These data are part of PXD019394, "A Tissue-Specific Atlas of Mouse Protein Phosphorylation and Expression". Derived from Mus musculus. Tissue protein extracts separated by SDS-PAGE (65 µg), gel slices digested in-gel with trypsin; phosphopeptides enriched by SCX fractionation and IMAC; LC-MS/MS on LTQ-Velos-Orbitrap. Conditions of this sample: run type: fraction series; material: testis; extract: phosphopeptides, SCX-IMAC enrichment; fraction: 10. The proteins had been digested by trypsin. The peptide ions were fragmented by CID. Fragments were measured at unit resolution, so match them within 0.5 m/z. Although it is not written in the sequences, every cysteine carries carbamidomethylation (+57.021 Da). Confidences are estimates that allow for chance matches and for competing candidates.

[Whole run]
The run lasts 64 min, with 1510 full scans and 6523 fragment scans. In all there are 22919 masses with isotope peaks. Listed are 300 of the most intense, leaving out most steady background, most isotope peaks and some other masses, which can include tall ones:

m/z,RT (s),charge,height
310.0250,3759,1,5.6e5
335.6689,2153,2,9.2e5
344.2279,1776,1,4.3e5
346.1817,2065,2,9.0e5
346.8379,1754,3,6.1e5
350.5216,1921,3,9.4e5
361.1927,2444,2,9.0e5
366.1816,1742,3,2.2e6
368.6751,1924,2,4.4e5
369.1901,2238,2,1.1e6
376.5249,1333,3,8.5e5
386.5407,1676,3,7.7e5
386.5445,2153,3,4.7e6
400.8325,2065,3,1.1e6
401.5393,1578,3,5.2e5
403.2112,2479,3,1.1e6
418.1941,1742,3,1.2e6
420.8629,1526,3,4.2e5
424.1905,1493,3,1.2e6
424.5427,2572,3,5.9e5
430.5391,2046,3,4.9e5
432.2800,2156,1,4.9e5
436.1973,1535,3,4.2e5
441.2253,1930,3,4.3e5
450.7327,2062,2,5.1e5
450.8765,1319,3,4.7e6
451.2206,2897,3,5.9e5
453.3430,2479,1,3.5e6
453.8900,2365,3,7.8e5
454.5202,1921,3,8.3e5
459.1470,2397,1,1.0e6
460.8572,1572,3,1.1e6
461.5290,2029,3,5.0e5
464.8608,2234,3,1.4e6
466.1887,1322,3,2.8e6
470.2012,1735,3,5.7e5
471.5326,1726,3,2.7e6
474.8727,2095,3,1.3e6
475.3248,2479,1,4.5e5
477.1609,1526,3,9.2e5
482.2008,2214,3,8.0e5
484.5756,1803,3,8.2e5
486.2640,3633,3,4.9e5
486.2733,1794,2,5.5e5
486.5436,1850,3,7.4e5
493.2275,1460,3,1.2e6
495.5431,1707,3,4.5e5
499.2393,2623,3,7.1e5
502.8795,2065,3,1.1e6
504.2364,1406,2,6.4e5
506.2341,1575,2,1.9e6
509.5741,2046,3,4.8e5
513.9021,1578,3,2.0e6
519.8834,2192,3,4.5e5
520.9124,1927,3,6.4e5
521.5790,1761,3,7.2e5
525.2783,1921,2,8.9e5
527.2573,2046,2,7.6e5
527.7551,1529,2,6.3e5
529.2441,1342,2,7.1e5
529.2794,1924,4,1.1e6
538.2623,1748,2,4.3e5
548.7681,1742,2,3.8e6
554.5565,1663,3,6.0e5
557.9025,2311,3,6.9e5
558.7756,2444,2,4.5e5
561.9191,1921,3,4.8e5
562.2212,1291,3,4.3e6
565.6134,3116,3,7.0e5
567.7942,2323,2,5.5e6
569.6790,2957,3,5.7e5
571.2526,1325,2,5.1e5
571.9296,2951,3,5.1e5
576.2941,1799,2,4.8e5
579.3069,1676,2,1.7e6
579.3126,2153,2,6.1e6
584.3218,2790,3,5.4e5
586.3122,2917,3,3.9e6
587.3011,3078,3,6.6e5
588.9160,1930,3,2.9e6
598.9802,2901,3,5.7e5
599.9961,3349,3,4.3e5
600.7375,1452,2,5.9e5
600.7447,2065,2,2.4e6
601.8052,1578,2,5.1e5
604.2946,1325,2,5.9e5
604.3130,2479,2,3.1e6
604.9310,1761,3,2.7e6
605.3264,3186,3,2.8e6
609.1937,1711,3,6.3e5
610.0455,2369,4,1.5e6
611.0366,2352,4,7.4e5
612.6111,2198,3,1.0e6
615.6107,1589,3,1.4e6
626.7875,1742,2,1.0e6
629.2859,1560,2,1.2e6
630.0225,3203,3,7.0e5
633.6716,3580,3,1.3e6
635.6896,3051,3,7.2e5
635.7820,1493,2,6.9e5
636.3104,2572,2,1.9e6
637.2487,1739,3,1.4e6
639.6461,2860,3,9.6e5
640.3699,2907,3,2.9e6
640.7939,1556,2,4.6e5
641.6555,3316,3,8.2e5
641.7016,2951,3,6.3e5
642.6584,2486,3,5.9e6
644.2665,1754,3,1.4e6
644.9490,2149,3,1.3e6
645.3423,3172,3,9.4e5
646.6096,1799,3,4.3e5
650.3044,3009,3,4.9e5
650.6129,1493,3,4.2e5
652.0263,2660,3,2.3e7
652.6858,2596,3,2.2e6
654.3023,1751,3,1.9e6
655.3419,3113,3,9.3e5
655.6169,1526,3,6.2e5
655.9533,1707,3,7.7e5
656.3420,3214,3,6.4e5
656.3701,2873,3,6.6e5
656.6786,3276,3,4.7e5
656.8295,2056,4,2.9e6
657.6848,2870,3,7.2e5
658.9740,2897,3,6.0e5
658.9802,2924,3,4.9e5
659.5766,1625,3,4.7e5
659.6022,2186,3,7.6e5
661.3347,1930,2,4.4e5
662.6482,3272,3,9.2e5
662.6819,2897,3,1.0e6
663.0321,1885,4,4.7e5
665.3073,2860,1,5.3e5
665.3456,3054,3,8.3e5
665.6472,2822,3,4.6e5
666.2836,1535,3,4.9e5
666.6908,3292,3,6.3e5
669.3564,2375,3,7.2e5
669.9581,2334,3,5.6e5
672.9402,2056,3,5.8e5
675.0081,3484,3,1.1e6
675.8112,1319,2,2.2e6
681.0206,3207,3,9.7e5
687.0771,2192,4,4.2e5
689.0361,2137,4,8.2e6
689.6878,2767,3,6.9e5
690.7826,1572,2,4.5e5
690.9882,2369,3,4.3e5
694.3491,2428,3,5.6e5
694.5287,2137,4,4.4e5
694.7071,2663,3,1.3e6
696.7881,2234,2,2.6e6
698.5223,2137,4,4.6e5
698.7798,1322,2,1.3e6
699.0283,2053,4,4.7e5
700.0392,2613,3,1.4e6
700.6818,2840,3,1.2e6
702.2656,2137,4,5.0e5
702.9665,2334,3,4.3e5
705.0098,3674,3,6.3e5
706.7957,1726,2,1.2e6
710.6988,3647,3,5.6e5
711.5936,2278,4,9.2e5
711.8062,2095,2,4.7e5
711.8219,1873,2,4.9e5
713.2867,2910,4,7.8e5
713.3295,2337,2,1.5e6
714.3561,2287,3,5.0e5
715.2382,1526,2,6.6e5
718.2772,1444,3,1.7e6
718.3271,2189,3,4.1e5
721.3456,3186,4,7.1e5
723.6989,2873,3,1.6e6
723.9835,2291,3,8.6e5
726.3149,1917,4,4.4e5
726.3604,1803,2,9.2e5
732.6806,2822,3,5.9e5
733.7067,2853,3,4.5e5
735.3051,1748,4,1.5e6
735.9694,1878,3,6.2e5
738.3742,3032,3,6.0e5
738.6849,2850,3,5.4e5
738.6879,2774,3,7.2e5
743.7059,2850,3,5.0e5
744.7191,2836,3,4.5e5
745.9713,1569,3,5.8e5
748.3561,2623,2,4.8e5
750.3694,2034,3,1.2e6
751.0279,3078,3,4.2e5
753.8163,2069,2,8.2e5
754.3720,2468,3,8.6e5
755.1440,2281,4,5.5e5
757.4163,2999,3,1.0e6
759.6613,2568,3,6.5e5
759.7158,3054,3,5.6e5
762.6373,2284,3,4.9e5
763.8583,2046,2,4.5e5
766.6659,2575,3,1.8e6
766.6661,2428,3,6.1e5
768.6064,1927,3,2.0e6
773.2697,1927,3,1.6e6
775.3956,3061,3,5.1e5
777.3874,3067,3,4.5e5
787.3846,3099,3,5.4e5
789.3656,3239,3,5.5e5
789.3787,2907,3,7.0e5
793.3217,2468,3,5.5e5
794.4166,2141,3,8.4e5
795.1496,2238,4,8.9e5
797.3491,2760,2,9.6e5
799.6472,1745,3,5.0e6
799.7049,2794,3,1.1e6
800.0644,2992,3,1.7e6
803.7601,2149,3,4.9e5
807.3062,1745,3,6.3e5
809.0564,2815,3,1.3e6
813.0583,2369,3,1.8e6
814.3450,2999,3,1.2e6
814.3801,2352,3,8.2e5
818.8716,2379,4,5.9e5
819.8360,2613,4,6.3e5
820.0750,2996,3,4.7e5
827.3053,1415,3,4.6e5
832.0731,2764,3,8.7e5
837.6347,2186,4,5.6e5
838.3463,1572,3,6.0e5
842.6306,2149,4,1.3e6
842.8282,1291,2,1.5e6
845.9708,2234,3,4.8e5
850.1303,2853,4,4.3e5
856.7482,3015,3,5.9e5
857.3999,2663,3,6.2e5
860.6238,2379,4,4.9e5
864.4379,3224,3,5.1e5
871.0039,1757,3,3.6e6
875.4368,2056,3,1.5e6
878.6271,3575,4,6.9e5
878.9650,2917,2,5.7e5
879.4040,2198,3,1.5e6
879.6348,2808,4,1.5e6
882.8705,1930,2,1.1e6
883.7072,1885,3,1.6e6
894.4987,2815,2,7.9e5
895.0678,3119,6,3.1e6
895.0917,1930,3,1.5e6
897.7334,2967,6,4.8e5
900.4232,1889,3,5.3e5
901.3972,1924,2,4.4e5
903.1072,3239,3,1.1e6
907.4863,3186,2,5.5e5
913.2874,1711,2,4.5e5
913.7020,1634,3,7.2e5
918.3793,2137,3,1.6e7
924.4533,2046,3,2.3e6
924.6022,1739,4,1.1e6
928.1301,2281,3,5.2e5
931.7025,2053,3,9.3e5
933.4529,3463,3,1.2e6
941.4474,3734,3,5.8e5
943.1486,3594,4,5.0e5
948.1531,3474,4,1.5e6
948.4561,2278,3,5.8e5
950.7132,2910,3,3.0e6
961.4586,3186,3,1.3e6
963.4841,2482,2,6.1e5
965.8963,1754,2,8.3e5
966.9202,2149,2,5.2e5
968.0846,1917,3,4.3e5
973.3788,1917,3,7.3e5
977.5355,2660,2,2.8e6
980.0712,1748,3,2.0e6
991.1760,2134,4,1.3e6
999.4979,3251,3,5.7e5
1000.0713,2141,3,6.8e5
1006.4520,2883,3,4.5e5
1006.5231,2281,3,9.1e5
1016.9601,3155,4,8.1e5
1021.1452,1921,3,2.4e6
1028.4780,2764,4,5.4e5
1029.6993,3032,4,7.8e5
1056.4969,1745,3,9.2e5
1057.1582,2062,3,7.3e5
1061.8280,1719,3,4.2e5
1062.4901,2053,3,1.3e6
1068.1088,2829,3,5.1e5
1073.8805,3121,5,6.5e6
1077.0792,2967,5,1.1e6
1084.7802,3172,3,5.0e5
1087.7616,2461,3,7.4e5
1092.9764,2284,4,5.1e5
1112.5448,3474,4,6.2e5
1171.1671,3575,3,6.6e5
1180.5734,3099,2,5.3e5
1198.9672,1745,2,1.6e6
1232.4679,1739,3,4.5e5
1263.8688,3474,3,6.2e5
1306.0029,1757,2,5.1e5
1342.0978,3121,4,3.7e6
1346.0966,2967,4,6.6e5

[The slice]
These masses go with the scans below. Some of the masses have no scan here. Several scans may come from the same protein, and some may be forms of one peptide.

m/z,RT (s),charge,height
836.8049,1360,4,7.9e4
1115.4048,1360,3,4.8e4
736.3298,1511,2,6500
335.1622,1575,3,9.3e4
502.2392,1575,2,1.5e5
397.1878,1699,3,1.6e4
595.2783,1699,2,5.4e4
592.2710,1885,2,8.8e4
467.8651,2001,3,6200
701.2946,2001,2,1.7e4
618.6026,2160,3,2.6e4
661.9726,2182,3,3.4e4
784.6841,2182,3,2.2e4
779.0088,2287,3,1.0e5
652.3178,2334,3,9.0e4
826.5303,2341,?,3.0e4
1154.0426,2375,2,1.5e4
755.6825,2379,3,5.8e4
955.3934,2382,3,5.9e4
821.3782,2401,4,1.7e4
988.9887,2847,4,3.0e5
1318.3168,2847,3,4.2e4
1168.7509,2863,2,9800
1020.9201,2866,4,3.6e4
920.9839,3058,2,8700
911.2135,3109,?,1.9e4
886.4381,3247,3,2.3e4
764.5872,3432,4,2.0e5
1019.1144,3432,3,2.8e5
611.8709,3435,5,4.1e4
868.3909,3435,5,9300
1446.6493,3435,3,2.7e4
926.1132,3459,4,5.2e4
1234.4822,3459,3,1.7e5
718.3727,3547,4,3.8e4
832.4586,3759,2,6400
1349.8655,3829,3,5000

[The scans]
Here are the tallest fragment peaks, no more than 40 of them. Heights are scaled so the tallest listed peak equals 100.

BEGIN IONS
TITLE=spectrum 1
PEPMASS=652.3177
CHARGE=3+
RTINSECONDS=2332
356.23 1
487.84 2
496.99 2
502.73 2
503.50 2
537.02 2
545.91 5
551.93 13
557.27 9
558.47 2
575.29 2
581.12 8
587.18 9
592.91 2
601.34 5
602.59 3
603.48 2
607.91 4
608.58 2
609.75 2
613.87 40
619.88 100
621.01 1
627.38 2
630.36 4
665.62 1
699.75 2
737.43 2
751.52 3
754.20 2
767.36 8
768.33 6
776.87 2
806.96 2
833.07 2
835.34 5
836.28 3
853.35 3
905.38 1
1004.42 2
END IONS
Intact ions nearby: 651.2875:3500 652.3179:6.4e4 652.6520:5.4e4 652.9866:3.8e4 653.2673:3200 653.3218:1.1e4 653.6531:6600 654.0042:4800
Peak annotations: 557.27 (y5) | 767.36 (y7) | 551.93 (y10++) | 601.34 (y11++) | 751.52 (y14++) | 609.75 (y17+++) | 853.35 (b8) | 835.34 (b8-H2O) | 545.91 (b11-H3PO4++) | 619.88 (precursor-H3PO4+++)
Sequence: KAS(+79.97)STAKVPAS(+79.97)PLPGLDR - low; KASS(+79.97)TAKVPAS(+79.97)PLPGLDR - very low

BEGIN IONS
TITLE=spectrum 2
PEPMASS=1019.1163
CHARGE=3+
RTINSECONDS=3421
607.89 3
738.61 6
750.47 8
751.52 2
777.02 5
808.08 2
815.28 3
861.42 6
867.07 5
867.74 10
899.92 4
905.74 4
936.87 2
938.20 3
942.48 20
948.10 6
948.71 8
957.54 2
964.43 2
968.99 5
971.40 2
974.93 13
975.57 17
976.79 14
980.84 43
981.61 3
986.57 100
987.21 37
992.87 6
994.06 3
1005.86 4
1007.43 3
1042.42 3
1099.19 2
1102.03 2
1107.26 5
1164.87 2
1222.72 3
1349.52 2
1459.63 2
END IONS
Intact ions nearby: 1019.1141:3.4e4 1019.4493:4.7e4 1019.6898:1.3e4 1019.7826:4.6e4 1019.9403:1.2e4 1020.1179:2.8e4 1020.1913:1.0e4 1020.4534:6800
Peak annotations: 750.47 (y13++) | 808.08 (y14++) | 964.43 (y17++) | 1042.42 (y18++) | 1107.26 (y19++) | 738.61 (y19+++) | 899.92 (y23+++) | 938.20 (y24+++) | 980.84 (y25+++) | 974.93 (y25-H2O+++) | 986.57 (precursor-H3PO4+++)
Sequence: DQDS(+79.97)SDDERALEDWVSSETTALPRPR - low; DQDSS(+79.97)DDERALEDWVSSETTALPRPR - low

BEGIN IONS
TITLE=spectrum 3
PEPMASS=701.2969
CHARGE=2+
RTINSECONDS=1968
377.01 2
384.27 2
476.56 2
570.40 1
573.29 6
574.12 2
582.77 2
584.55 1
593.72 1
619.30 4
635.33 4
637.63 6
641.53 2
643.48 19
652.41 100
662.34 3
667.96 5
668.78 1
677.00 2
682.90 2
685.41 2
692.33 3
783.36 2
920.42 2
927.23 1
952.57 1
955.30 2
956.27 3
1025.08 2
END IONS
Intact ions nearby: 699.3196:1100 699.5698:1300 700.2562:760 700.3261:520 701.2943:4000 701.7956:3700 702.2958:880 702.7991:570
Peak annotations: 619.30 (y5) | 667.96 (b6) | 783.36 (b7) | 384.27 (b4-H3PO4) | 685.41 (b7-H3PO4) | 927.23 (b9-H3PO4) | 652.41 (precursor-H3PO4++) | 692.33 (precursor-H2O++) | 668.78 (b6 isotope)
Sequence: RASS(+79.97)ADDIEAMR - low; RAS(+79.97)SADDIEAMR - very low

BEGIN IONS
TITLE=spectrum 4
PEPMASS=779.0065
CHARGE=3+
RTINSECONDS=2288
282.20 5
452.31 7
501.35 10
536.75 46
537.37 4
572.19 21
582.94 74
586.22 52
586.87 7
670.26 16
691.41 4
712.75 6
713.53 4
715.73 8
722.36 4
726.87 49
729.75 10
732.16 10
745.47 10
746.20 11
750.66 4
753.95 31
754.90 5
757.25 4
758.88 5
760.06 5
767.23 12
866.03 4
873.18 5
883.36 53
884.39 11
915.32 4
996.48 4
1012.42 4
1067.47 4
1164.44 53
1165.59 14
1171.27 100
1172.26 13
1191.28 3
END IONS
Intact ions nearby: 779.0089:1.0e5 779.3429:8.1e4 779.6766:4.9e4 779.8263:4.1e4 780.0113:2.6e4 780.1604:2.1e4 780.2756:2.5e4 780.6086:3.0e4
Peak annotations: 883.36 (y8) | 996.48 (y9) | 1067.47 (y10) | 1164.44 (y11) | 582.94 (y11++) | 732.16 (y14++) | 873.18 (b6) | 501.35 (b7++) | 536.75 (b8++) | 1171.27 (b9) | 670.26 (b11++) | 726.87 (b12++) | 537.37 (b9-H3PO4++) | 586.22 (b9++ or b10-H3PO4++) | 746.20 (precursor-H3PO4+++) | 884.39 (y8 isotope) | 1165.59 (y11 isotope) | 1172.26 (b9 isotope)
Sequence: (-17.03)-QRRS(+79.97)S(+79.97)DQAVPAIPTSNSYSK - fairly high

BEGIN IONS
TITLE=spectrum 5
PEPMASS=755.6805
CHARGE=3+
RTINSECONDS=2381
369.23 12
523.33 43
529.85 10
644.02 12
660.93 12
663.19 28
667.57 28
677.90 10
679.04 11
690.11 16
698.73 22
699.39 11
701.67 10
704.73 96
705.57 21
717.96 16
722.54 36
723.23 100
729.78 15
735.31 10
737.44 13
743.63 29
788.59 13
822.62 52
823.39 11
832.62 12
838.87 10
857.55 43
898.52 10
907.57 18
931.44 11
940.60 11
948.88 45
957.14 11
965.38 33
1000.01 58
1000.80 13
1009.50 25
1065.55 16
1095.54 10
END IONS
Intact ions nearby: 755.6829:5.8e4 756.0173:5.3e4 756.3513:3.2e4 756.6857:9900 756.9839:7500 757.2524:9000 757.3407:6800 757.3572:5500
Peak annotations: 369.23 (y3) | 523.33 (y5) | 690.11 (y6) | 832.62 (y8) | 931.44 (y9) | 1095.54 (b8) | 788.59 (b14++) | 948.88 (b17++ or b18-H3PO4++) | 723.23 (precursor-H3PO4+++)
Sequence: RYWEEETTPAAVAAS(+79.97)PGPPR - fairly high

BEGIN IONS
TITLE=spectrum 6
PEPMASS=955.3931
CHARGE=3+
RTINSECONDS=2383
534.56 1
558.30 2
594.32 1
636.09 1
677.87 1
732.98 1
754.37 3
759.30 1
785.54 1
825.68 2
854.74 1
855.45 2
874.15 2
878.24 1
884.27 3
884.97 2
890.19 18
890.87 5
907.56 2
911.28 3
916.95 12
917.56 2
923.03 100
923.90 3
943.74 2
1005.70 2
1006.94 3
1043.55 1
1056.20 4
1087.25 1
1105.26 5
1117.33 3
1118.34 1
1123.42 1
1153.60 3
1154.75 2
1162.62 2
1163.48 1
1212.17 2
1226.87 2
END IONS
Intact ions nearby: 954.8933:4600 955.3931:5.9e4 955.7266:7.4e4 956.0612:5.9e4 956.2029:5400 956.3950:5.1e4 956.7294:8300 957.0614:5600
Peak annotations: 558.30 (b5) | 754.37 (b7) | 855.45 (b8) | 1006.94 (y16-H3PO4++) | 923.03 (precursor-H3PO4+++)
Sequence: VSQKDPVTYVS(+79.97)ET(+79.97)DEDDDFVCKK - medium; VSQKDPVTY(+79.97)VS(+79.97)ETDEDDDFVCKK - very low; VSQKDPVT(+79.97)YVS(+79.97)ETDEDDDFVCKK - very low

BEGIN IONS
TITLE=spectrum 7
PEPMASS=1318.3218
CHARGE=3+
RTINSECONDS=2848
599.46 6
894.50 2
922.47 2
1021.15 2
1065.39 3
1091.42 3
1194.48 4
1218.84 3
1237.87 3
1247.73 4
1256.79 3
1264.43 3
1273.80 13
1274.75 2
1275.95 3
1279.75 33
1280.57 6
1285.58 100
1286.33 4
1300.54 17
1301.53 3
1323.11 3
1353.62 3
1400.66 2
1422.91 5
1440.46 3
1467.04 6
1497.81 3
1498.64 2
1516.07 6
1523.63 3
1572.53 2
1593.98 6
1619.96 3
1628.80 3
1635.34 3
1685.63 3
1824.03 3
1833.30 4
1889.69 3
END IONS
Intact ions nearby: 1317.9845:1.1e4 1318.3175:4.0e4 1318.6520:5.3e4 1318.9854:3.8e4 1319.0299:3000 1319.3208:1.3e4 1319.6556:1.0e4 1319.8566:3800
Peak annotations: 599.46 (y5) | 894.50 (y7) | 1497.81 (y13) | 1021.15 (y20++) | 1256.79 (y25++) | 1300.54 (y26++) | 1422.91 (y29++) | 1516.07 (y31++) | 1572.53 (y32++) | 1194.48 (y36+++) | 1279.75 (y38+++) | 922.47 (b8) | 1353.62 (b13) | 1440.46 (b14) | 1593.98 (b33++) | 1889.69 (b38++) | 1065.39 (y22-H3PO4++) | 1467.04 (y31-H3PO4++) | 1523.63 (y32-H3PO4++) | 1635.34 (y34-H3PO4++) | 1091.42 (b10-NH3) | 1824.03 (b37-H2O++) | 1285.58 (precursor-H3PO4+++) | 1498.64 (y13 isotope)
Sequence: NQENVSHLSVSSASPTSSVASAAGSVTSSSLQKS(+79.97)PTLLR at M+1 - medium

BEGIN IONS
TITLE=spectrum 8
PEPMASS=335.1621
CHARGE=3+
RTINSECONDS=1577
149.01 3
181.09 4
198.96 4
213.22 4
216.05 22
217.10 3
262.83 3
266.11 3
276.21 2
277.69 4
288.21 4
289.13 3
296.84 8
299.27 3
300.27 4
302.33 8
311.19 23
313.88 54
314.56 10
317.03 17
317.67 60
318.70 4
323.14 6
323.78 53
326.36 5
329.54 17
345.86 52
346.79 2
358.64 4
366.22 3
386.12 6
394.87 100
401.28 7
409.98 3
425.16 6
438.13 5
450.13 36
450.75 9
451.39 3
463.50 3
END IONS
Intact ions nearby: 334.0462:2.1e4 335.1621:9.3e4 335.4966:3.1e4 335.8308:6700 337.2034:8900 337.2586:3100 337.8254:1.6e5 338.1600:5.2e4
Peak annotations: 288.21 (y2) | 425.16 (y3) | 311.19 (y5++) | 394.87 (y6++) | 216.05 (b2) | 345.86 (y6-H3PO4++) | 329.54 (precursor-H2O+++)
Sequence: SQS(+79.97)PVHLR - high

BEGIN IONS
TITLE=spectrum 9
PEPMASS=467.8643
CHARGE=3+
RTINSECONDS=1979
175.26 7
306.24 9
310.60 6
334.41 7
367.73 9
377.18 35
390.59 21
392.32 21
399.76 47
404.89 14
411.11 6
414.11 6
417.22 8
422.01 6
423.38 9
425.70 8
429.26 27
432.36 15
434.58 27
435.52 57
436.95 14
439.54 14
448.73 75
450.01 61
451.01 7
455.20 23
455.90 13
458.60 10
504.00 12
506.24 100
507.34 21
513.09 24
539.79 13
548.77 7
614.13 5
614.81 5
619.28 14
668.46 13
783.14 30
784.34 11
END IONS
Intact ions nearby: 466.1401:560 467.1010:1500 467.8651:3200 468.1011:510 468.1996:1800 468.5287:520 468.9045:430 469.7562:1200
Peak annotations: 175.26 (y1) | 306.24 (y2) | 377.18 (y3) | 506.24 (y4) | 619.28 (y5) | 367.73 (y6++) | 783.14 (b7) | 392.32 (b7++) | 448.73 (b8++) | 513.09 (b9++) | 548.77 (b10++) | 455.20 (b5-H3PO4) | 399.76 (b8-H3PO4++) | 539.79 (b10-H2O++) | 435.52 (precursor-H3PO4+++) | 507.34 (y4 isotope)
Sequence: RAS(+79.97)SADDIEAMR - low; RASS(+79.97)ADDIEAMR - low

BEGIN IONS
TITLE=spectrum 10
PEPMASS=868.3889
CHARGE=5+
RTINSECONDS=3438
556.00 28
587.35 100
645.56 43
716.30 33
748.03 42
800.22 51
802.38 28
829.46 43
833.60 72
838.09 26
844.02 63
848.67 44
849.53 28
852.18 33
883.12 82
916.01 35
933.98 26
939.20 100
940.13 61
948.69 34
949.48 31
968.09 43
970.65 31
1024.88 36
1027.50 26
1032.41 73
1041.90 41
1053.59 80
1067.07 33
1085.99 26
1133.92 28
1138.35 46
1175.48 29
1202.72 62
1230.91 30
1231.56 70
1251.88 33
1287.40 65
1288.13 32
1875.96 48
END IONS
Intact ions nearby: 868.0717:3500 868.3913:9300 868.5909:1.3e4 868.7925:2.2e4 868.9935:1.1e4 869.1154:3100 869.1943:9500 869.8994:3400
Peak annotations: 587.35 (y5) | 716.30 (y6) | 1032.41 (y17++) | 1202.72 (y20++) | 1230.91 (y21++) | 1287.40 (y22++) | 833.60 (b15++) | 883.12 (b16++) | 968.09 (b18++) | 1138.35 (b21++) | 1875.96 (b34-H3PO4++) | 848.67 (precursor-H3PO4^5)
Sequence: AFQKVPELLGPEDQLVLGPDQPEDEVGES(+79.97)S(+79.97)EEEPVESR - low

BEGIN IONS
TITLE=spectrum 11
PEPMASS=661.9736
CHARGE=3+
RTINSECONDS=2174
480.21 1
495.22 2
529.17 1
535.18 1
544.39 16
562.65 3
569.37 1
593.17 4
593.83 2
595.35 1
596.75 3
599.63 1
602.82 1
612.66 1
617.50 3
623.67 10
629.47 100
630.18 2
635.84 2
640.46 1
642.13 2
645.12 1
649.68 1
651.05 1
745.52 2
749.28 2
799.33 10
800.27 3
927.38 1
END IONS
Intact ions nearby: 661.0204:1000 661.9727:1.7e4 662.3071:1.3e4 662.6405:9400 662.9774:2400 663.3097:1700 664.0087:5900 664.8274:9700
Peak annotations: 799.33 (y7) | 562.65 (y14-H3PO4+++) | 544.39 (b9-H3PO4++) | 629.47 (precursor-H3PO4+++)
Sequence: AERS(+79.97)RS(+79.97)PLQPTSEIPR - fairly high

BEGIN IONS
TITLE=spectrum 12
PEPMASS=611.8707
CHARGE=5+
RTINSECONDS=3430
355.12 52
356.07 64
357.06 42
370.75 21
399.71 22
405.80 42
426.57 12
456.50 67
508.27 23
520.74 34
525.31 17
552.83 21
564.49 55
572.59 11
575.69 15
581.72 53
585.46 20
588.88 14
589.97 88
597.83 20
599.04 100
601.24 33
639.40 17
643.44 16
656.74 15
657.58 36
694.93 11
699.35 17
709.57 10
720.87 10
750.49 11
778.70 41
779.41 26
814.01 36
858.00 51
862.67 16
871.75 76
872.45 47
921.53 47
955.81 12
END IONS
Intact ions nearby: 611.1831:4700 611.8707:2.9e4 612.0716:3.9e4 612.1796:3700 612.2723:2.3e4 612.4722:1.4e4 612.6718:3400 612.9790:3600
Peak annotations: 525.31 (y4) | 709.57 (y6) | 456.50 (y8++) | 657.58 (y12++) | 750.49 (y13++) | 643.44 (y17+++) | 656.74 (b11++) | 778.70 (b13++) | 871.75 (b14++) | 921.53 (b15++) | 508.27 (y4-NH3) | 564.49 (y10++ or b9++)
Sequence: DQDSS(+79.97)DDERALEDWVSSETTALPRPR - low; DQDS(+79.97)SDDERALEDWVSSETTALPRPR - very low

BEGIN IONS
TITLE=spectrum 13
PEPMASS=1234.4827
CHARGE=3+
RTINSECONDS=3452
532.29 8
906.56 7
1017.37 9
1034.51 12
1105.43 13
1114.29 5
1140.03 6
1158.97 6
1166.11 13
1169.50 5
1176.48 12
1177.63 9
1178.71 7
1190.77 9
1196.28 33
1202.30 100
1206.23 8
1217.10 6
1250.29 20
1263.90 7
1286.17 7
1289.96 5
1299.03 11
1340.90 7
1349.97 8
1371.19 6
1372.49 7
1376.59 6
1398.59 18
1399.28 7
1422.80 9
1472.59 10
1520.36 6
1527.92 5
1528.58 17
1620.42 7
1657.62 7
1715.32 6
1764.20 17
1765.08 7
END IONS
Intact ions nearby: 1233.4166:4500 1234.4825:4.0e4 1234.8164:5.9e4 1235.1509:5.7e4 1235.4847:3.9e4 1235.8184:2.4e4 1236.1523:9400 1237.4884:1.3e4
Peak annotations: 532.29 (y5) | 906.56 (y8) | 1034.51 (y9) | 1105.43 (y10) | 1176.48 (y11) | 1376.59 (y13) | 1166.11 (y21++) | 1263.90 (b21++) | 1299.03 (b22++) | 1398.59 (b24++) | 1528.58 (b26++) | 1657.62 (b29++) | 1764.20 (b31++) | 1017.37 (y9-NH3) | 1114.29 (b19-H3PO4++) | 1250.29 (b22-H3PO4++) | 1349.97 (b24-H3PO4++) | 1202.30 (precursor-H3PO4+++) | 1177.63 (y11 isotope)
Sequence: VREDDEDS(+79.97)DDDGS(+79.97)DEEIDESLAAQFLNSGNVR - medium; VREDDEDS(+79.97)DDDGSDEEIDES(+79.97)LAAQFLNSGNVR - very low; VREDDEDSDDDGS(+79.97)DEEIDES(+79.97)LAAQFLNSGNVR - very low

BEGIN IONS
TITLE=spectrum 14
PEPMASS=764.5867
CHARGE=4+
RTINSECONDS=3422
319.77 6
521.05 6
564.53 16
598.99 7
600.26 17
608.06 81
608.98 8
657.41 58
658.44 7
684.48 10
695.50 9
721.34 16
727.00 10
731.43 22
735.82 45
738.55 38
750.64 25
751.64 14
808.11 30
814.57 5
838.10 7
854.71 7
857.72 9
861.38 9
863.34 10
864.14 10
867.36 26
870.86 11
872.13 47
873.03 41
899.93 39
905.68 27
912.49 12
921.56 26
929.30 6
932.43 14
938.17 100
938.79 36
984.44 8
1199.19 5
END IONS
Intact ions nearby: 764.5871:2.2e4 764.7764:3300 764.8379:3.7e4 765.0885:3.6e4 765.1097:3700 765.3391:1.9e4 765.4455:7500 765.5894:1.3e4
Peak annotations: 319.77 (y5++) | 521.05 (y9++) | 750.64 (y13++) | 808.11 (y14++) | 929.30 (y16++) | 695.50 (y18+++) | 738.55 (y19+++) | 899.93 (y23+++) | 938.17 (y24+++) | 1199.19 (b10) | 600.26 (b10++) | 721.34 (b12++) | 921.56 (b15++) | 867.36 (y23-H3PO4+++) | 905.68 (y24-H3PO4+++) | 912.49 (b15-H2O++) | 564.53 (y10++ or b9++) | 608.06 (y11++ or b11-H3PO4++)
Sequence: DQDS(+79.97)SDDERALEDWVSSETTALPRPR - low; DQDSS(+79.97)DDERALEDWVSSETTALPRPR - low

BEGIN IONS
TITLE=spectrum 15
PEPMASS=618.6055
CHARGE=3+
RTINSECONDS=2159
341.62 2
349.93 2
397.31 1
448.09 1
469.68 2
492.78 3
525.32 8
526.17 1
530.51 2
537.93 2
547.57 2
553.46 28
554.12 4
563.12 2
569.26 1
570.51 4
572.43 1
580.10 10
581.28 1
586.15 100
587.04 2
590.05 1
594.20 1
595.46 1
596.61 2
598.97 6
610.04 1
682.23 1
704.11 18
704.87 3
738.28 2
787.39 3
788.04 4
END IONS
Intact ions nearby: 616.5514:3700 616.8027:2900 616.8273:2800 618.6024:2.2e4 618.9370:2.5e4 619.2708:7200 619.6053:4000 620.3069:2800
Peak annotations: 570.51 (y10++) | 598.97 (y11++) | 704.11 (y13++) | 469.68 (y13+++) | 787.39 (y14++) | 525.32 (y14+++) | 563.12 (y15+++) | 492.78 (y14-H3PO4+++) | 530.51 (y15-H3PO4+++) | 586.15 (precursor-H3PO4+++)
Sequence: S(+79.97)LS(+79.97)PLGGRDESPVSHR - fairly high

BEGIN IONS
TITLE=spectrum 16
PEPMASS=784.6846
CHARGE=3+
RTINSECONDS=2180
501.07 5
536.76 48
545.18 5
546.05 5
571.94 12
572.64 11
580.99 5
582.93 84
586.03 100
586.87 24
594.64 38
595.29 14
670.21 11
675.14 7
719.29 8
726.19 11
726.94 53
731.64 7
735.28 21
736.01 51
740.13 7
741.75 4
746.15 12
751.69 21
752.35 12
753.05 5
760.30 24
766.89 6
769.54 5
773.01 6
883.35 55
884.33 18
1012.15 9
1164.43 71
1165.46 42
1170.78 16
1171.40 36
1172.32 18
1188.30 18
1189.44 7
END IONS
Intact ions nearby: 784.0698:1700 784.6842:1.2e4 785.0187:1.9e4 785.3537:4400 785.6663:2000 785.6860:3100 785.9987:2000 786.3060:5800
Against scan 4, this peptide measures about 17.03 Da heavier. Shared peaks include scan 4's y8, y11 and y11++. Shifted by that mass, divided by the ion's charge: scan 4's b8++ to 545.18, b9 to 1188.30.
Peak annotations: 883.35 (y8) | 1164.43 (y11) | 582.93 (y11++) | 731.64 (y14++) | 545.18 (b8++) | 1188.30 (b9) | 1171.40 (b9-NH3) | 726.19 (b12-H2O++) | 594.64 (b9++ or b10-H3PO4++) | 670.21 (b11-NH3++ or b11-H2O++) | 735.28 (b12++ or b13-H3PO4++) | 752.35 (precursor-H3PO4+++) | 884.33 (y8 isotope) | 1165.46 (y11 isotope) | 1172.32 (b9-NH3 isotope) | 1189.44 (b9 isotope)
Sequence: QRRS(+79.97)S(+79.97)DQAVPAIPTSNSYSK - low

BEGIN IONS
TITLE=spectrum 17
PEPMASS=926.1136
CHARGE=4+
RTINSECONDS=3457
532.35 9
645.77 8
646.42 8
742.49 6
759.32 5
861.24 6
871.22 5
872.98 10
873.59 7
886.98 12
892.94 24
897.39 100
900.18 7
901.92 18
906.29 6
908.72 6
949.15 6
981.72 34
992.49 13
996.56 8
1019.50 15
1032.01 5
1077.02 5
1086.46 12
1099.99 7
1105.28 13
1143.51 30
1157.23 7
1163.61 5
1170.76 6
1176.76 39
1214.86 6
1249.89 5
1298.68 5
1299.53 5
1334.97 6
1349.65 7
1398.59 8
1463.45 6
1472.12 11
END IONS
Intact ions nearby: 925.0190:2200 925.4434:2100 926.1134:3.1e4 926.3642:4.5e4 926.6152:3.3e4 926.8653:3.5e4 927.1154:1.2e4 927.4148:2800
Peak annotations: 532.35 (y5) | 646.42 (y6) | 759.32 (y7) | 1176.76 (y11) | 645.77 (y12++) | 996.56 (y18++) | 1163.61 (b19++) | 1398.59 (b24++) | 1472.12 (b25++) | 742.49 (y7-NH3) | 1157.23 (y21-H2O++) | 871.22 (b15-H3PO4++) | 992.49 (b17-H3PO4++) | 1249.89 (b22-H3PO4++) | 1349.65 (b24-H3PO4++) | 901.92 (precursor-H3PO4++++)
Sequence: VREDDEDS(+79.97)DDDGS(+79.97)DEEIDESLAAQFLNSGNVR - medium; VREDDEDSDDDGS(+79.97)DEEIDES(+79.97)LAAQFLNSGNVR - very low; VREDDEDS(+79.97)DDDGSDEEIDES(+79.97)LAAQFLNSGNVR - very low

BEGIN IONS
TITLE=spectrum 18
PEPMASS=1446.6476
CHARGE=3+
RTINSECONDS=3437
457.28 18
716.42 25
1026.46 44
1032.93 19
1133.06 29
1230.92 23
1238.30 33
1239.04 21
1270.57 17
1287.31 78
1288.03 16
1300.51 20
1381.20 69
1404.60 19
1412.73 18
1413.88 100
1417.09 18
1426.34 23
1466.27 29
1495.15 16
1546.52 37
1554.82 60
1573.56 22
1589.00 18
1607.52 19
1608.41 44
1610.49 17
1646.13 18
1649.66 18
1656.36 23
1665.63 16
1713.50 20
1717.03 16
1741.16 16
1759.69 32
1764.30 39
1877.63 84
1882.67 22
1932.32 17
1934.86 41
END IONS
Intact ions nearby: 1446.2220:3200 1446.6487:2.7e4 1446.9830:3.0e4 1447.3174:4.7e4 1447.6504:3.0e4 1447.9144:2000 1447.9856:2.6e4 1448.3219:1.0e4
Peak annotations: 716.42 (y6) | 1230.92 (y21++) | 1287.31 (y22++) | 1656.36 (y29++) | 1713.50 (y30++) | 1882.67 (y33++) | 1932.32 (y34++) | 457.28 (b8++) | 1026.46 (b9) | 1665.63 (b15) | 1877.63 (b17) | 1934.86 (b18) | 1238.30 (y22-H3PO4++) | 1466.27 (y26-H3PO4++) | 1607.52 (y29-H3PO4++) | 1413.88 (precursor-H3PO4+++)
Sequence: AFQKVPELLGPEDQLVLGPDQPEDEVGES(+79.97)S(+79.97)EEEPVESR - low; AFQKVPELLGPEDQLVLGPDQPEDEVGES(+79.97)SEEEPVES(+79.97)R - very low; AFQKVPELLGPEDQLVLGPDQPEDEVGESS(+79.97)EEEPVES(+79.97)R - very low

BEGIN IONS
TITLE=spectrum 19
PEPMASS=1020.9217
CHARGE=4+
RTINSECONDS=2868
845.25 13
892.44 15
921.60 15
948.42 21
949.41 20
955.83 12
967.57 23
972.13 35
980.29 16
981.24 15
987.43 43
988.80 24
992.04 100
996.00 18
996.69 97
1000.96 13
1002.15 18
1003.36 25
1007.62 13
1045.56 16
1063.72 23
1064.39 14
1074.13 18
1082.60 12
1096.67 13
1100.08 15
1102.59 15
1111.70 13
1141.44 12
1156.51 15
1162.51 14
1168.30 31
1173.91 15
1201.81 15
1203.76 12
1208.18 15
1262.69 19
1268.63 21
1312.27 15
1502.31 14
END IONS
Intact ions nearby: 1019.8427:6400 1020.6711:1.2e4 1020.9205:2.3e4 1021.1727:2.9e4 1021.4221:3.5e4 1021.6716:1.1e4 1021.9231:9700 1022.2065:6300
Peak annotations: -
Sequence: unknown

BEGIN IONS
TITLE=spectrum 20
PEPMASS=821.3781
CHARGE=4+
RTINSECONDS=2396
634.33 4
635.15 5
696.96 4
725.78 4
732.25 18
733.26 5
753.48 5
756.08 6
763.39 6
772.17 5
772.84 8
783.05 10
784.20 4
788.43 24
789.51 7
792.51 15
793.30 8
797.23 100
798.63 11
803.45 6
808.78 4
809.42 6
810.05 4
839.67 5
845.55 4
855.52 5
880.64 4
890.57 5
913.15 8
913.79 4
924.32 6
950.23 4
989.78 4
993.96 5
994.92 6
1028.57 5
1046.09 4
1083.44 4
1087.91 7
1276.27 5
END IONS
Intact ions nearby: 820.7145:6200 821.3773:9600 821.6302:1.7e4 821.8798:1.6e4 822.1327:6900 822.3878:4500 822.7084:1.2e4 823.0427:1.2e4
Peak annotations: 635.15 (y5) | 732.25 (y6) | 803.45 (y7) | 890.57 (y8) | 798.63 (b22+++) | 634.33 (y6-H3PO4) | 792.51 (y8-H3PO4) | 797.23 (precursor-H3PO4++++) | 733.26 (y6 isotope)
Sequence: S(+79.97)SELEGDTITLKPRPSADLTNSSAPS(+79.97)PSHK - very low; SS(+79.97)ELEGDTITLKPRPSADLTNSSAPS(+79.97)PSHK - very low; SSELEGDTITLKPRPS(+79.97)ADLTNSSAPS(+79.97)PSHK - very low; SSELEGDT(+79.97)ITLKPRPSADLTNSSAPS(+79.97)PSHK - very low

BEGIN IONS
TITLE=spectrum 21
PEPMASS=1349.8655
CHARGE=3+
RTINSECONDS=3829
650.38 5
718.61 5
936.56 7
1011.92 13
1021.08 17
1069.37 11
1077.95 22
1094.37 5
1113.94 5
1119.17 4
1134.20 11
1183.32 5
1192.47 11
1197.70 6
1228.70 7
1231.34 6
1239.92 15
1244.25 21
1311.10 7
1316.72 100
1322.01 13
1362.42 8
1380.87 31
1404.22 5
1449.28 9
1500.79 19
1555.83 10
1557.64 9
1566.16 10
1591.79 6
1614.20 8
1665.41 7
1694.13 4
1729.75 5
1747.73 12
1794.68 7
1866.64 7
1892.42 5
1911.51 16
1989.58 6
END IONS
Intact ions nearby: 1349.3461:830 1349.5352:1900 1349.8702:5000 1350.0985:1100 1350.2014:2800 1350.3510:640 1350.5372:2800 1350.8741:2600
Peak annotations: -
Sequence: no peptide assigned

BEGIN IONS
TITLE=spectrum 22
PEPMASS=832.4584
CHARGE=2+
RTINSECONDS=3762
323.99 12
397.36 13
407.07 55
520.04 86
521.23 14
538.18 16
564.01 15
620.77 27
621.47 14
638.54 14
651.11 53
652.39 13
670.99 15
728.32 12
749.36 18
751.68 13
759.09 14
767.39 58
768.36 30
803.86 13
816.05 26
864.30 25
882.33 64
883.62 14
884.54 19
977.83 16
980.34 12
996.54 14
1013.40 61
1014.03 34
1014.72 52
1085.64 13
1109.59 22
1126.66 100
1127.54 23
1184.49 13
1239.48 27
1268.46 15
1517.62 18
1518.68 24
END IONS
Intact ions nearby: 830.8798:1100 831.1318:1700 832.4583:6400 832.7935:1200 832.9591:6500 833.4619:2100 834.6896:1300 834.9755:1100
Peak annotations: 767.39 (y6) | 882.33 (y7) | 1013.40 (y8) | 1126.66 (y9) | 564.01 (y9++) | 1239.48 (y10) | 620.77 (y10++) | 670.99 (y11++) | 323.99 (b3) | 538.18 (b5) | 651.11 (b6) | 1517.62 (b13) | 749.36 (y6-H2O) | 864.30 (y7-H2O) | 1109.59 (y9-NH3) | 407.07 (b4-H2O) | 520.04 (b5-H2O) | 397.36 (y3 or a4) | 768.36 (y6 isotope) | 1127.54 (y9 isotope)
Sequence: (-17.03)-QVITLLMDEQLLHK - high

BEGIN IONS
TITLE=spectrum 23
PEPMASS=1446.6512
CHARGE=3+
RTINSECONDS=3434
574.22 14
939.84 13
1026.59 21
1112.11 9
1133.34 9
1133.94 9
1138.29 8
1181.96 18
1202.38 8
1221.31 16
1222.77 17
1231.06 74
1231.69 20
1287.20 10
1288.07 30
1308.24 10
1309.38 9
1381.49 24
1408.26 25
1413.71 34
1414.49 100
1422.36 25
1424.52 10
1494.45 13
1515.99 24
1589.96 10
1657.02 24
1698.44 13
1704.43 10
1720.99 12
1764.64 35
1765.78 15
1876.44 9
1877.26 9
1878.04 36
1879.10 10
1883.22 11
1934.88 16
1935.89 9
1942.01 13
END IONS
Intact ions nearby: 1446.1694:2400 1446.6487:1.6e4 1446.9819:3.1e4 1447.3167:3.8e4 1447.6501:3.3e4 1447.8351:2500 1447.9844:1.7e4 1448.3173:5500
Peak annotations: 1221.31 (y9) | 1308.24 (y10) | 1494.45 (y12) | 1202.38 (y20++) | 1231.06 (y21++) | 1657.02 (y29++) | 574.22 (b5) | 1026.59 (b9) | 1424.52 (b13) | 1764.64 (b16) | 1878.04 (b17) | 939.84 (b17++) | 1138.29 (b21++) | 1515.99 (b28++) | 1181.96 (y21-H3PO4++) | 1720.99 (y31-H3PO4++) | 1698.44 (b31-H2O++) | 1704.43 (y14-H2O or y30-H2O++) | 1883.22 (y33++ or y34-H3PO4++) | 1934.88 (b18 or b35++) | 1309.38 (y10 isotope) | 1765.78 (b16 isotope) | 1879.10 (b17 isotope)
Sequence: AFQKVPELLGPEDQLVLGPDQPEDEVGESS(+79.97)EEEPVES(+79.97)R - low; AFQKVPELLGPEDQLVLGPDQPEDEVGES(+79.97)SEEEPVES(+79.97)R - very low; AFQKVPELLGPEDQLVLGPDQPEDEVGES(+79.97)S(+79.97)EEEPVESR - very low

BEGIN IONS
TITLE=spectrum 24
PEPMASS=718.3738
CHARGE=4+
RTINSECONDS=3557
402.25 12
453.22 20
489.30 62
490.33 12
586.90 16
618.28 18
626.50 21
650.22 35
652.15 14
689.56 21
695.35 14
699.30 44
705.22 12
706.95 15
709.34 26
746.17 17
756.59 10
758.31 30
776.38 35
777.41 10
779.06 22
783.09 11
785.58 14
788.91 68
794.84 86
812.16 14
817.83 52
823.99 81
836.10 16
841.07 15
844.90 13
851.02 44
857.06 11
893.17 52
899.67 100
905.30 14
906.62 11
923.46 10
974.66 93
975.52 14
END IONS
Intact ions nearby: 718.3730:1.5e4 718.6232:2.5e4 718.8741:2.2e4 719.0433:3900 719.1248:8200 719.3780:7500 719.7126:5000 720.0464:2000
Peak annotations: 402.25 (y3) | 489.30 (y4) | 618.28 (y5) | 776.38 (y7) | 923.46 (y8) | 453.22 (b4) | 779.06 (b14++) | 893.17 (b16++) | 974.66 (b17++) | 650.22 (b17+++) | 794.84 (b21+++) | 823.99 (b22+++) | 857.06 (b23+++) | 899.67 (b24+++) | 758.31 (y7-H2O) | 699.30 (b18+++ or b6-H2O) | 490.33 (y4 isotope) | 777.41 (y7 isotope)
Sequence: NKPLS(+79.97)PIKLTPTSVLDYFGTESVQR - medium; NKPLSPIKLT(+79.97)PTSVLDYFGTESVQR - very low

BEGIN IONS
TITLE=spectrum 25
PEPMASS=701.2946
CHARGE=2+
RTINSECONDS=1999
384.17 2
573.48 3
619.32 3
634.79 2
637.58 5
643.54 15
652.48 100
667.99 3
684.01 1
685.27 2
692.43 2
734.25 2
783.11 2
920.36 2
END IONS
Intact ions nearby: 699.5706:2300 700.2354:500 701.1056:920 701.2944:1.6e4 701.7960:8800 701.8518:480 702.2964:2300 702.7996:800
Peak annotations: 619.32 (y5) | 667.99 (b6) | 384.17 (b4-H3PO4) | 685.27 (b7-H3PO4) | 652.48 (precursor-H3PO4++)
Sequence: RASS(+79.97)ADDIEAMR - low; RAS(+79.97)SADDIEAMR - very low

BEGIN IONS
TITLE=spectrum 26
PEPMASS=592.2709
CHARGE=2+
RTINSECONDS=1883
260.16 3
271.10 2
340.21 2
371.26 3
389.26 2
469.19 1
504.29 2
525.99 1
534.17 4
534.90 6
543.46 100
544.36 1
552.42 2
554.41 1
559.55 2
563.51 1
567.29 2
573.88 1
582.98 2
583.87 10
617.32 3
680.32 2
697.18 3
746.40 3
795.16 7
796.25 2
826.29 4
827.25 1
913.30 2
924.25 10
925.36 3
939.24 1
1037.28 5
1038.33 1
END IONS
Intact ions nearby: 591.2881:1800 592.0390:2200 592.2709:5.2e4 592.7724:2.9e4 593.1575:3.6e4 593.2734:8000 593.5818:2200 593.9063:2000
Peak annotations: 260.16 (y2) | 389.26 (y3) | 504.29 (y4) | 617.32 (y5) | 746.40 (y6) | 913.30 (y7) | 680.32 (b5) | 795.16 (b6) | 924.25 (b7) | 1037.28 (b8) | 371.26 (y3-H2O) | 340.21 (b3-H3PO4) | 469.19 (b4-H3PO4) | 697.18 (b6-H3PO4) | 826.29 (b7-H3PO4) | 543.46 (precursor-H3PO4++) | 796.25 (b6 isotope) | 827.25 (b7-H3PO4 isotope) | 925.36 (b7 isotope) | 1038.33 (b8 isotope)
Sequence: RNS(+79.97)EIDELK - high

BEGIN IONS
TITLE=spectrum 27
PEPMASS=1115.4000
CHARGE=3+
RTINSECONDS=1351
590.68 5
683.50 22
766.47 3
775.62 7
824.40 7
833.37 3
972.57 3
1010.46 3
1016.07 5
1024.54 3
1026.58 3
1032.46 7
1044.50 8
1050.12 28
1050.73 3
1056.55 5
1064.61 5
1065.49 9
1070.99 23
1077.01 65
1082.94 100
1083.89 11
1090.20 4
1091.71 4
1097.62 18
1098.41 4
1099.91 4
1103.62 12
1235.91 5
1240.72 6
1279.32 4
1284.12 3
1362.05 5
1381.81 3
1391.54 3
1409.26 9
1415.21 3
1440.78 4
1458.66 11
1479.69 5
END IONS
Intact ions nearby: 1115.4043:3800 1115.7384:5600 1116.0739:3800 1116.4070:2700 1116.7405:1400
Peak annotations: 683.50 (y12++) | 824.40 (y14++) | 1026.58 (y18++) | 1240.72 (y22++) | 1284.12 (y23++) | 1032.46 (y9-H2O) | 775.62 (y14-H3PO4++) | 1064.61 (y20-H3PO4++) | 1409.26 (y27-H3PO4++) | 1050.12 (y30-H3PO4+++ or y9) | 1082.94 (precursor-H3PO4+++)
Sequence: VTNDSSSSSSS(+79.97)SSSDSDS(+79.97)DGEEHDSDRAPPR - very low; VTNDSSSSSS(+79.97)SSSSDSDS(+79.97)DGEEHDSDRAPPR - very low; VTNDSSSSS(+79.97)SSSSSDSDS(+79.97)DGEEHDSDRAPPR - very low; VTNDS(+79.97)SSSSSSSSSDSDS(+79.97)DGEEHDSDRAPPR - very low

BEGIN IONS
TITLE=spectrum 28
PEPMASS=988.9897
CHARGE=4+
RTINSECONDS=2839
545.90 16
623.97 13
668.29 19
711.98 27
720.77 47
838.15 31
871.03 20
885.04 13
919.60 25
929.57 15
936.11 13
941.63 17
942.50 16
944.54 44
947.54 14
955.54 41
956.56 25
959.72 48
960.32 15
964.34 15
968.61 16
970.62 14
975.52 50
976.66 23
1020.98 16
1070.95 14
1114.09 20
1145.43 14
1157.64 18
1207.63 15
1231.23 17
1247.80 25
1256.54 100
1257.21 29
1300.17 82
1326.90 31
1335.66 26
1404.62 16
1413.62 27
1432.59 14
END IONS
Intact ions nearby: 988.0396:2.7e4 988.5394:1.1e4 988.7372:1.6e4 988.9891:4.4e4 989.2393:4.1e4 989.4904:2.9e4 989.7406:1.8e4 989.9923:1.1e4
Peak annotations: 871.03 (y16++) | 1020.98 (y20++) | 1114.09 (y22++) | 1157.64 (y23++) | 1256.54 (y25++) | 838.15 (y25+++) | 1300.17 (y26++) | 720.77 (b14++) | 1326.90 (y27-H2O++) | 947.54 (b19-H2O++) | 668.29 (y6-H3PO4 or b13-H2O++) | 1070.95 (b22++ or y21++) | 1335.66 (y27++ or b13-H2O) | 964.34 (precursor-H3PO4++++)
Sequence: NQENVSHLSVSSASPTSSVASAAGSVTSSSLQKS(+79.97)PTLLR at M+1 - low; NQENVSHLSVSSASPTSSVASAAGSVTSS(+79.97)SLQKSPTLLR at M+1 - very low; NQENVSHLSVSSASPTSSVASAAGSVTS(+79.97)SSLQKSPTLLR at M+1 - very low; NQENVSHLSVSSASPTSSVASAAGS(+79.97)VTSSSLQKSPTLLR at M+1 - very low

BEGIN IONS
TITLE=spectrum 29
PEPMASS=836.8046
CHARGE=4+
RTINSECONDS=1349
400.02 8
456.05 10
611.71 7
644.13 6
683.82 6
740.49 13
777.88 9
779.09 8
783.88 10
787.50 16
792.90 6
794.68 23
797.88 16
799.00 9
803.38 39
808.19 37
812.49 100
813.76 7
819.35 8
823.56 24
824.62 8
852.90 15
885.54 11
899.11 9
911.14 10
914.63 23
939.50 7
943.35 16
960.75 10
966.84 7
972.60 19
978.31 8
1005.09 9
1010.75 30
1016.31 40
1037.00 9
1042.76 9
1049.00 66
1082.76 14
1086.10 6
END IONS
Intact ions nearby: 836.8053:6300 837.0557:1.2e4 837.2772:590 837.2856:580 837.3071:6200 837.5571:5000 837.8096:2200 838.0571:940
Peak annotations: -
Sequence: no confident match

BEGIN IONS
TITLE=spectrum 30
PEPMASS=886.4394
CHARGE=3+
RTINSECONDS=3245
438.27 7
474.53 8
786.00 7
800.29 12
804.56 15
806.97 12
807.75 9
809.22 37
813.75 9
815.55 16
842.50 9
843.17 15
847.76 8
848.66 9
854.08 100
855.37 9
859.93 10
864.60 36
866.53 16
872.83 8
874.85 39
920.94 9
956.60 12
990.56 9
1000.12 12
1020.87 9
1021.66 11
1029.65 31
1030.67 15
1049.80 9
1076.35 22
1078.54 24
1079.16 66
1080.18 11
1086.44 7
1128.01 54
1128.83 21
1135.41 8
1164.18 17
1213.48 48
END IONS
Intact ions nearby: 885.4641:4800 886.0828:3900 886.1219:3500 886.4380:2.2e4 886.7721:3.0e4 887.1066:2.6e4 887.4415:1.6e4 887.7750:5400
Peak annotations: 804.56 (y7) | 438.27 (y8++) | 990.56 (y9) | 806.97 (y14++) | 864.60 (y15++) | 920.94 (y16++) | 956.60 (y17++) | 1020.87 (y18++) | 1078.54 (y19++) | 1128.01 (y20++) | 1213.48 (y22++) | 809.22 (y22+++) | 815.55 (y15-H3PO4++) | 1029.65 (y19-H3PO4++) | 1164.18 (y22-H3PO4++) | 843.17 (b16-H3PO4++ or y23+++) | 854.08 (precursor-H3PO4+++)
Sequence: MTGLVDEAIDTKS(+79.97)LLDASEEAIKK - medium; MTGLVDEAIDT(+79.97)KSLLDASEEAIKK - very low

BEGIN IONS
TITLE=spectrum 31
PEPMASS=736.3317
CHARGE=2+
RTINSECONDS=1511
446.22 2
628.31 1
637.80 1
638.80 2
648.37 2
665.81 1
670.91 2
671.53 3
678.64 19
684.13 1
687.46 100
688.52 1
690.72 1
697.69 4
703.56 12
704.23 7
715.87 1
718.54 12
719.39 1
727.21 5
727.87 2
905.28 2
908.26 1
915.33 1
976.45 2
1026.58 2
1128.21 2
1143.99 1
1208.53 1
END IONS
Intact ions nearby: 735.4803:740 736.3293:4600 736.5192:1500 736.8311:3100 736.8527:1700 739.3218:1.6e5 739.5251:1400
Peak annotations: 446.22 (y4) | 1026.58 (b10) | 687.46 (precursor-H3PO4++) | 727.21 (precursor-H2O++)
Sequence: RTAS(+79.97)AGTVSDAEAR - low; RT(+79.97)ASAGTVSDAEAR - very low

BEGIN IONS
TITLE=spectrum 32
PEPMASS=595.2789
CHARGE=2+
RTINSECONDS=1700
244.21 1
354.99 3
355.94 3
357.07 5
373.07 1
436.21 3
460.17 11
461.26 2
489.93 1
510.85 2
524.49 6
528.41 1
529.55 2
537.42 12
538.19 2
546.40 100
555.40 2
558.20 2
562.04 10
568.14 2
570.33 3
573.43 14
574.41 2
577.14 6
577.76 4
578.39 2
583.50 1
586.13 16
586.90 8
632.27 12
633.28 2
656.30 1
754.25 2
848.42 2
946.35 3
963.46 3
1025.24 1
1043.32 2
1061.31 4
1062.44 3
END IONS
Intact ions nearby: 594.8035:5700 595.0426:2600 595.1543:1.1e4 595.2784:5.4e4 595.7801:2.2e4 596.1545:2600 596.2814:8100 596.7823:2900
Peak annotations: 436.21 (y4) | 632.27 (y6) | 946.35 (y8) | 1061.31 (y9) | 754.25 (b6) | 848.42 (y8-H3PO4) | 963.46 (y9-H3PO4) | 373.07 (b3-H2O) | 460.17 (b4-H3PO4) | 656.30 (b6-H3PO4) | 546.40 (precursor-H3PO4++) | 586.13 (precursor-H2O++) | 461.26 (b4-H3PO4 isotope) | 633.28 (y6 isotope) | 1062.44 (y9 isotope)
Sequence: KDFS(+79.97)PVTTSK - high

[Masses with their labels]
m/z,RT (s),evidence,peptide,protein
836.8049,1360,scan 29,no label,-
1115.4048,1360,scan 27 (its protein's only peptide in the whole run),VTNDSSSSSSS(+79.97)SSSDSDS(+79.97)DGEEHDSDRAPPR (only a guess),"Ndufv3, if the peptide is right (rests on one peptide)"
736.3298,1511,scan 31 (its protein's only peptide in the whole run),RTAS(+79.97)AGTVSDAEAR (site uncertain),Raph1 (rests on one peptide)
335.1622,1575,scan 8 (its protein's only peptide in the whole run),SQS(+79.97)PVHLR,Spen (rests on one peptide)
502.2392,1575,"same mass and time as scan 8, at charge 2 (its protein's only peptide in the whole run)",SQS(+79.97)PVHLR,Spen (rests on one peptide)
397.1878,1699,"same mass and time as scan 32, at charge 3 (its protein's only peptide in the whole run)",KDFS(+79.97)PVTTSK,Dmrtc1a (rests on one peptide)
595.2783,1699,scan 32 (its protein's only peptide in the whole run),KDFS(+79.97)PVTTSK,Dmrtc1a (rests on one peptide)
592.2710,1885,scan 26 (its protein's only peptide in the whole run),RNS(+79.97)EIDELK,Pcnt (rests on one peptide)
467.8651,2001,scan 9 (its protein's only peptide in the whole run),RAS(+79.97)SADDIEAMR (site uncertain),Kcnh2 (rests on one peptide)
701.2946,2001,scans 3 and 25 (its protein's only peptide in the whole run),RASS(+79.97)ADDIEAMR (site uncertain),Kcnh2 (rests on one peptide)
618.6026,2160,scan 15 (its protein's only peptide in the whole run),S(+79.97)LS(+79.97)PLGGRDESPVSHR,Cdk13 (rests on one peptide)
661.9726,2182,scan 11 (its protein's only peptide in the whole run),AERS(+79.97)RS(+79.97)PLQPTSEIPR,Rlim (rests on one peptide)
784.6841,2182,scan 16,QRRS(+79.97)S(+79.97)DQAVPAIPTSNSYSK (uncertain),"Mark2, if the peptide is right"
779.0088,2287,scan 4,(-17.03)-QRRS(+79.97)S(+79.97)DQAVPAIPTSNSYSK,Mark2
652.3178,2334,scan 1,KAS(+79.97)STAKVPAS(+79.97)PLPGLDR (site uncertain),Mark2
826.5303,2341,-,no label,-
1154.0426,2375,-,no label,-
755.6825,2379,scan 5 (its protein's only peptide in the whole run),RYWEEETTPAAVAAS(+79.97)PGPPR,Wdr46 (rests on one peptide)
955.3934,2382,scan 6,VSQKDPVTYVS(+79.97)ET(+79.97)DEDDDFVCKK (site uncertain),Rfc1
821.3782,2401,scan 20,S(+79.97)SELEGDTITLKPRPSADLTNSSAPS(+79.97)PSHK (only a guess),"Mark2, if the peptide is right"
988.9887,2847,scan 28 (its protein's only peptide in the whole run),NQENVSHLSVSSASPTSSVASAAGSVTSSSLQKS(+79.97)PTLLR at M+1 (only a guess),"Mllt10, if the peptide is right (rests on one peptide)"
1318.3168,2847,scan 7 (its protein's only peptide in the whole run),NQENVSHLSVSSASPTSSVASAAGSVTSSSLQKS(+79.97)PTLLR at M+1 (uncertain),"Mllt10, if the peptide is right (rests on one peptide)"
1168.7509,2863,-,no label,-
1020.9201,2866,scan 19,no label,-
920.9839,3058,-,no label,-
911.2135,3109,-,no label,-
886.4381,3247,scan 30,MTGLVDEAIDTKS(+79.97)LLDASEEAIKK (site uncertain),Vcl
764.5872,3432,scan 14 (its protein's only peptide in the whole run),DQDS(+79.97)SDDERALEDWVSSETTALPRPR (site uncertain),Dcaf8 (rests on one peptide)
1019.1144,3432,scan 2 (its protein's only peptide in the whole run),DQDS(+79.97)SDDERALEDWVSSETTALPRPR (site uncertain),Dcaf8 (rests on one peptide)
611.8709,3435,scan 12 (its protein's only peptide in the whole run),DQDSS(+79.97)DDERALEDWVSSETTALPRPR (site uncertain),Dcaf8 (rests on one peptide)
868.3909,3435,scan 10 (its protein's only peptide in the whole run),AFQKVPELLGPEDQLVLGPDQPEDEVGES(+79.97)S(+79.97)EEEPVESR (uncertain),"Cavin3, if the peptide is right (rests on one peptide)"
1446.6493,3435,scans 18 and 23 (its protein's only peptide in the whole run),AFQKVPELLGPEDQLVLGPDQPEDEVGES(+79.97)S(+79.97)EEEPVESR (site uncertain),Cavin3 (rests on one peptide)
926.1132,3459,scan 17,VREDDEDS(+79.97)DDDGS(+79.97)DEEIDESLAAQFLNSGNVR (site uncertain),Trip12
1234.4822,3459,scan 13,VREDDEDS(+79.97)DDDGS(+79.97)DEEIDESLAAQFLNSGNVR (site uncertain),Trip12
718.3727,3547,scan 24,NKPLS(+79.97)PIKLTPTSVLDYFGTESVQR (site uncertain),Rfc1
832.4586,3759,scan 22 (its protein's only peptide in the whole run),(-17.03)-QVITLLMDEQLLHK,Enthd1 (rests on one peptide)
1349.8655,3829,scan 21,no label,-

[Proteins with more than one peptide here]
- Scans 1 and 4: 2 peptides of Serine/threonine-protein kinase MARK2 (Mark2, Q05512). These scans cover residues 405-424 and 443-460 of its 776 residues. Scans 16 and 20 may belong here too.
- Scans 6 and 24: 2 peptides of Replication factor C subunit 1 (Rfc1, P35601). These scans cover residues 97-119 and 151-175 of its 1131 residues.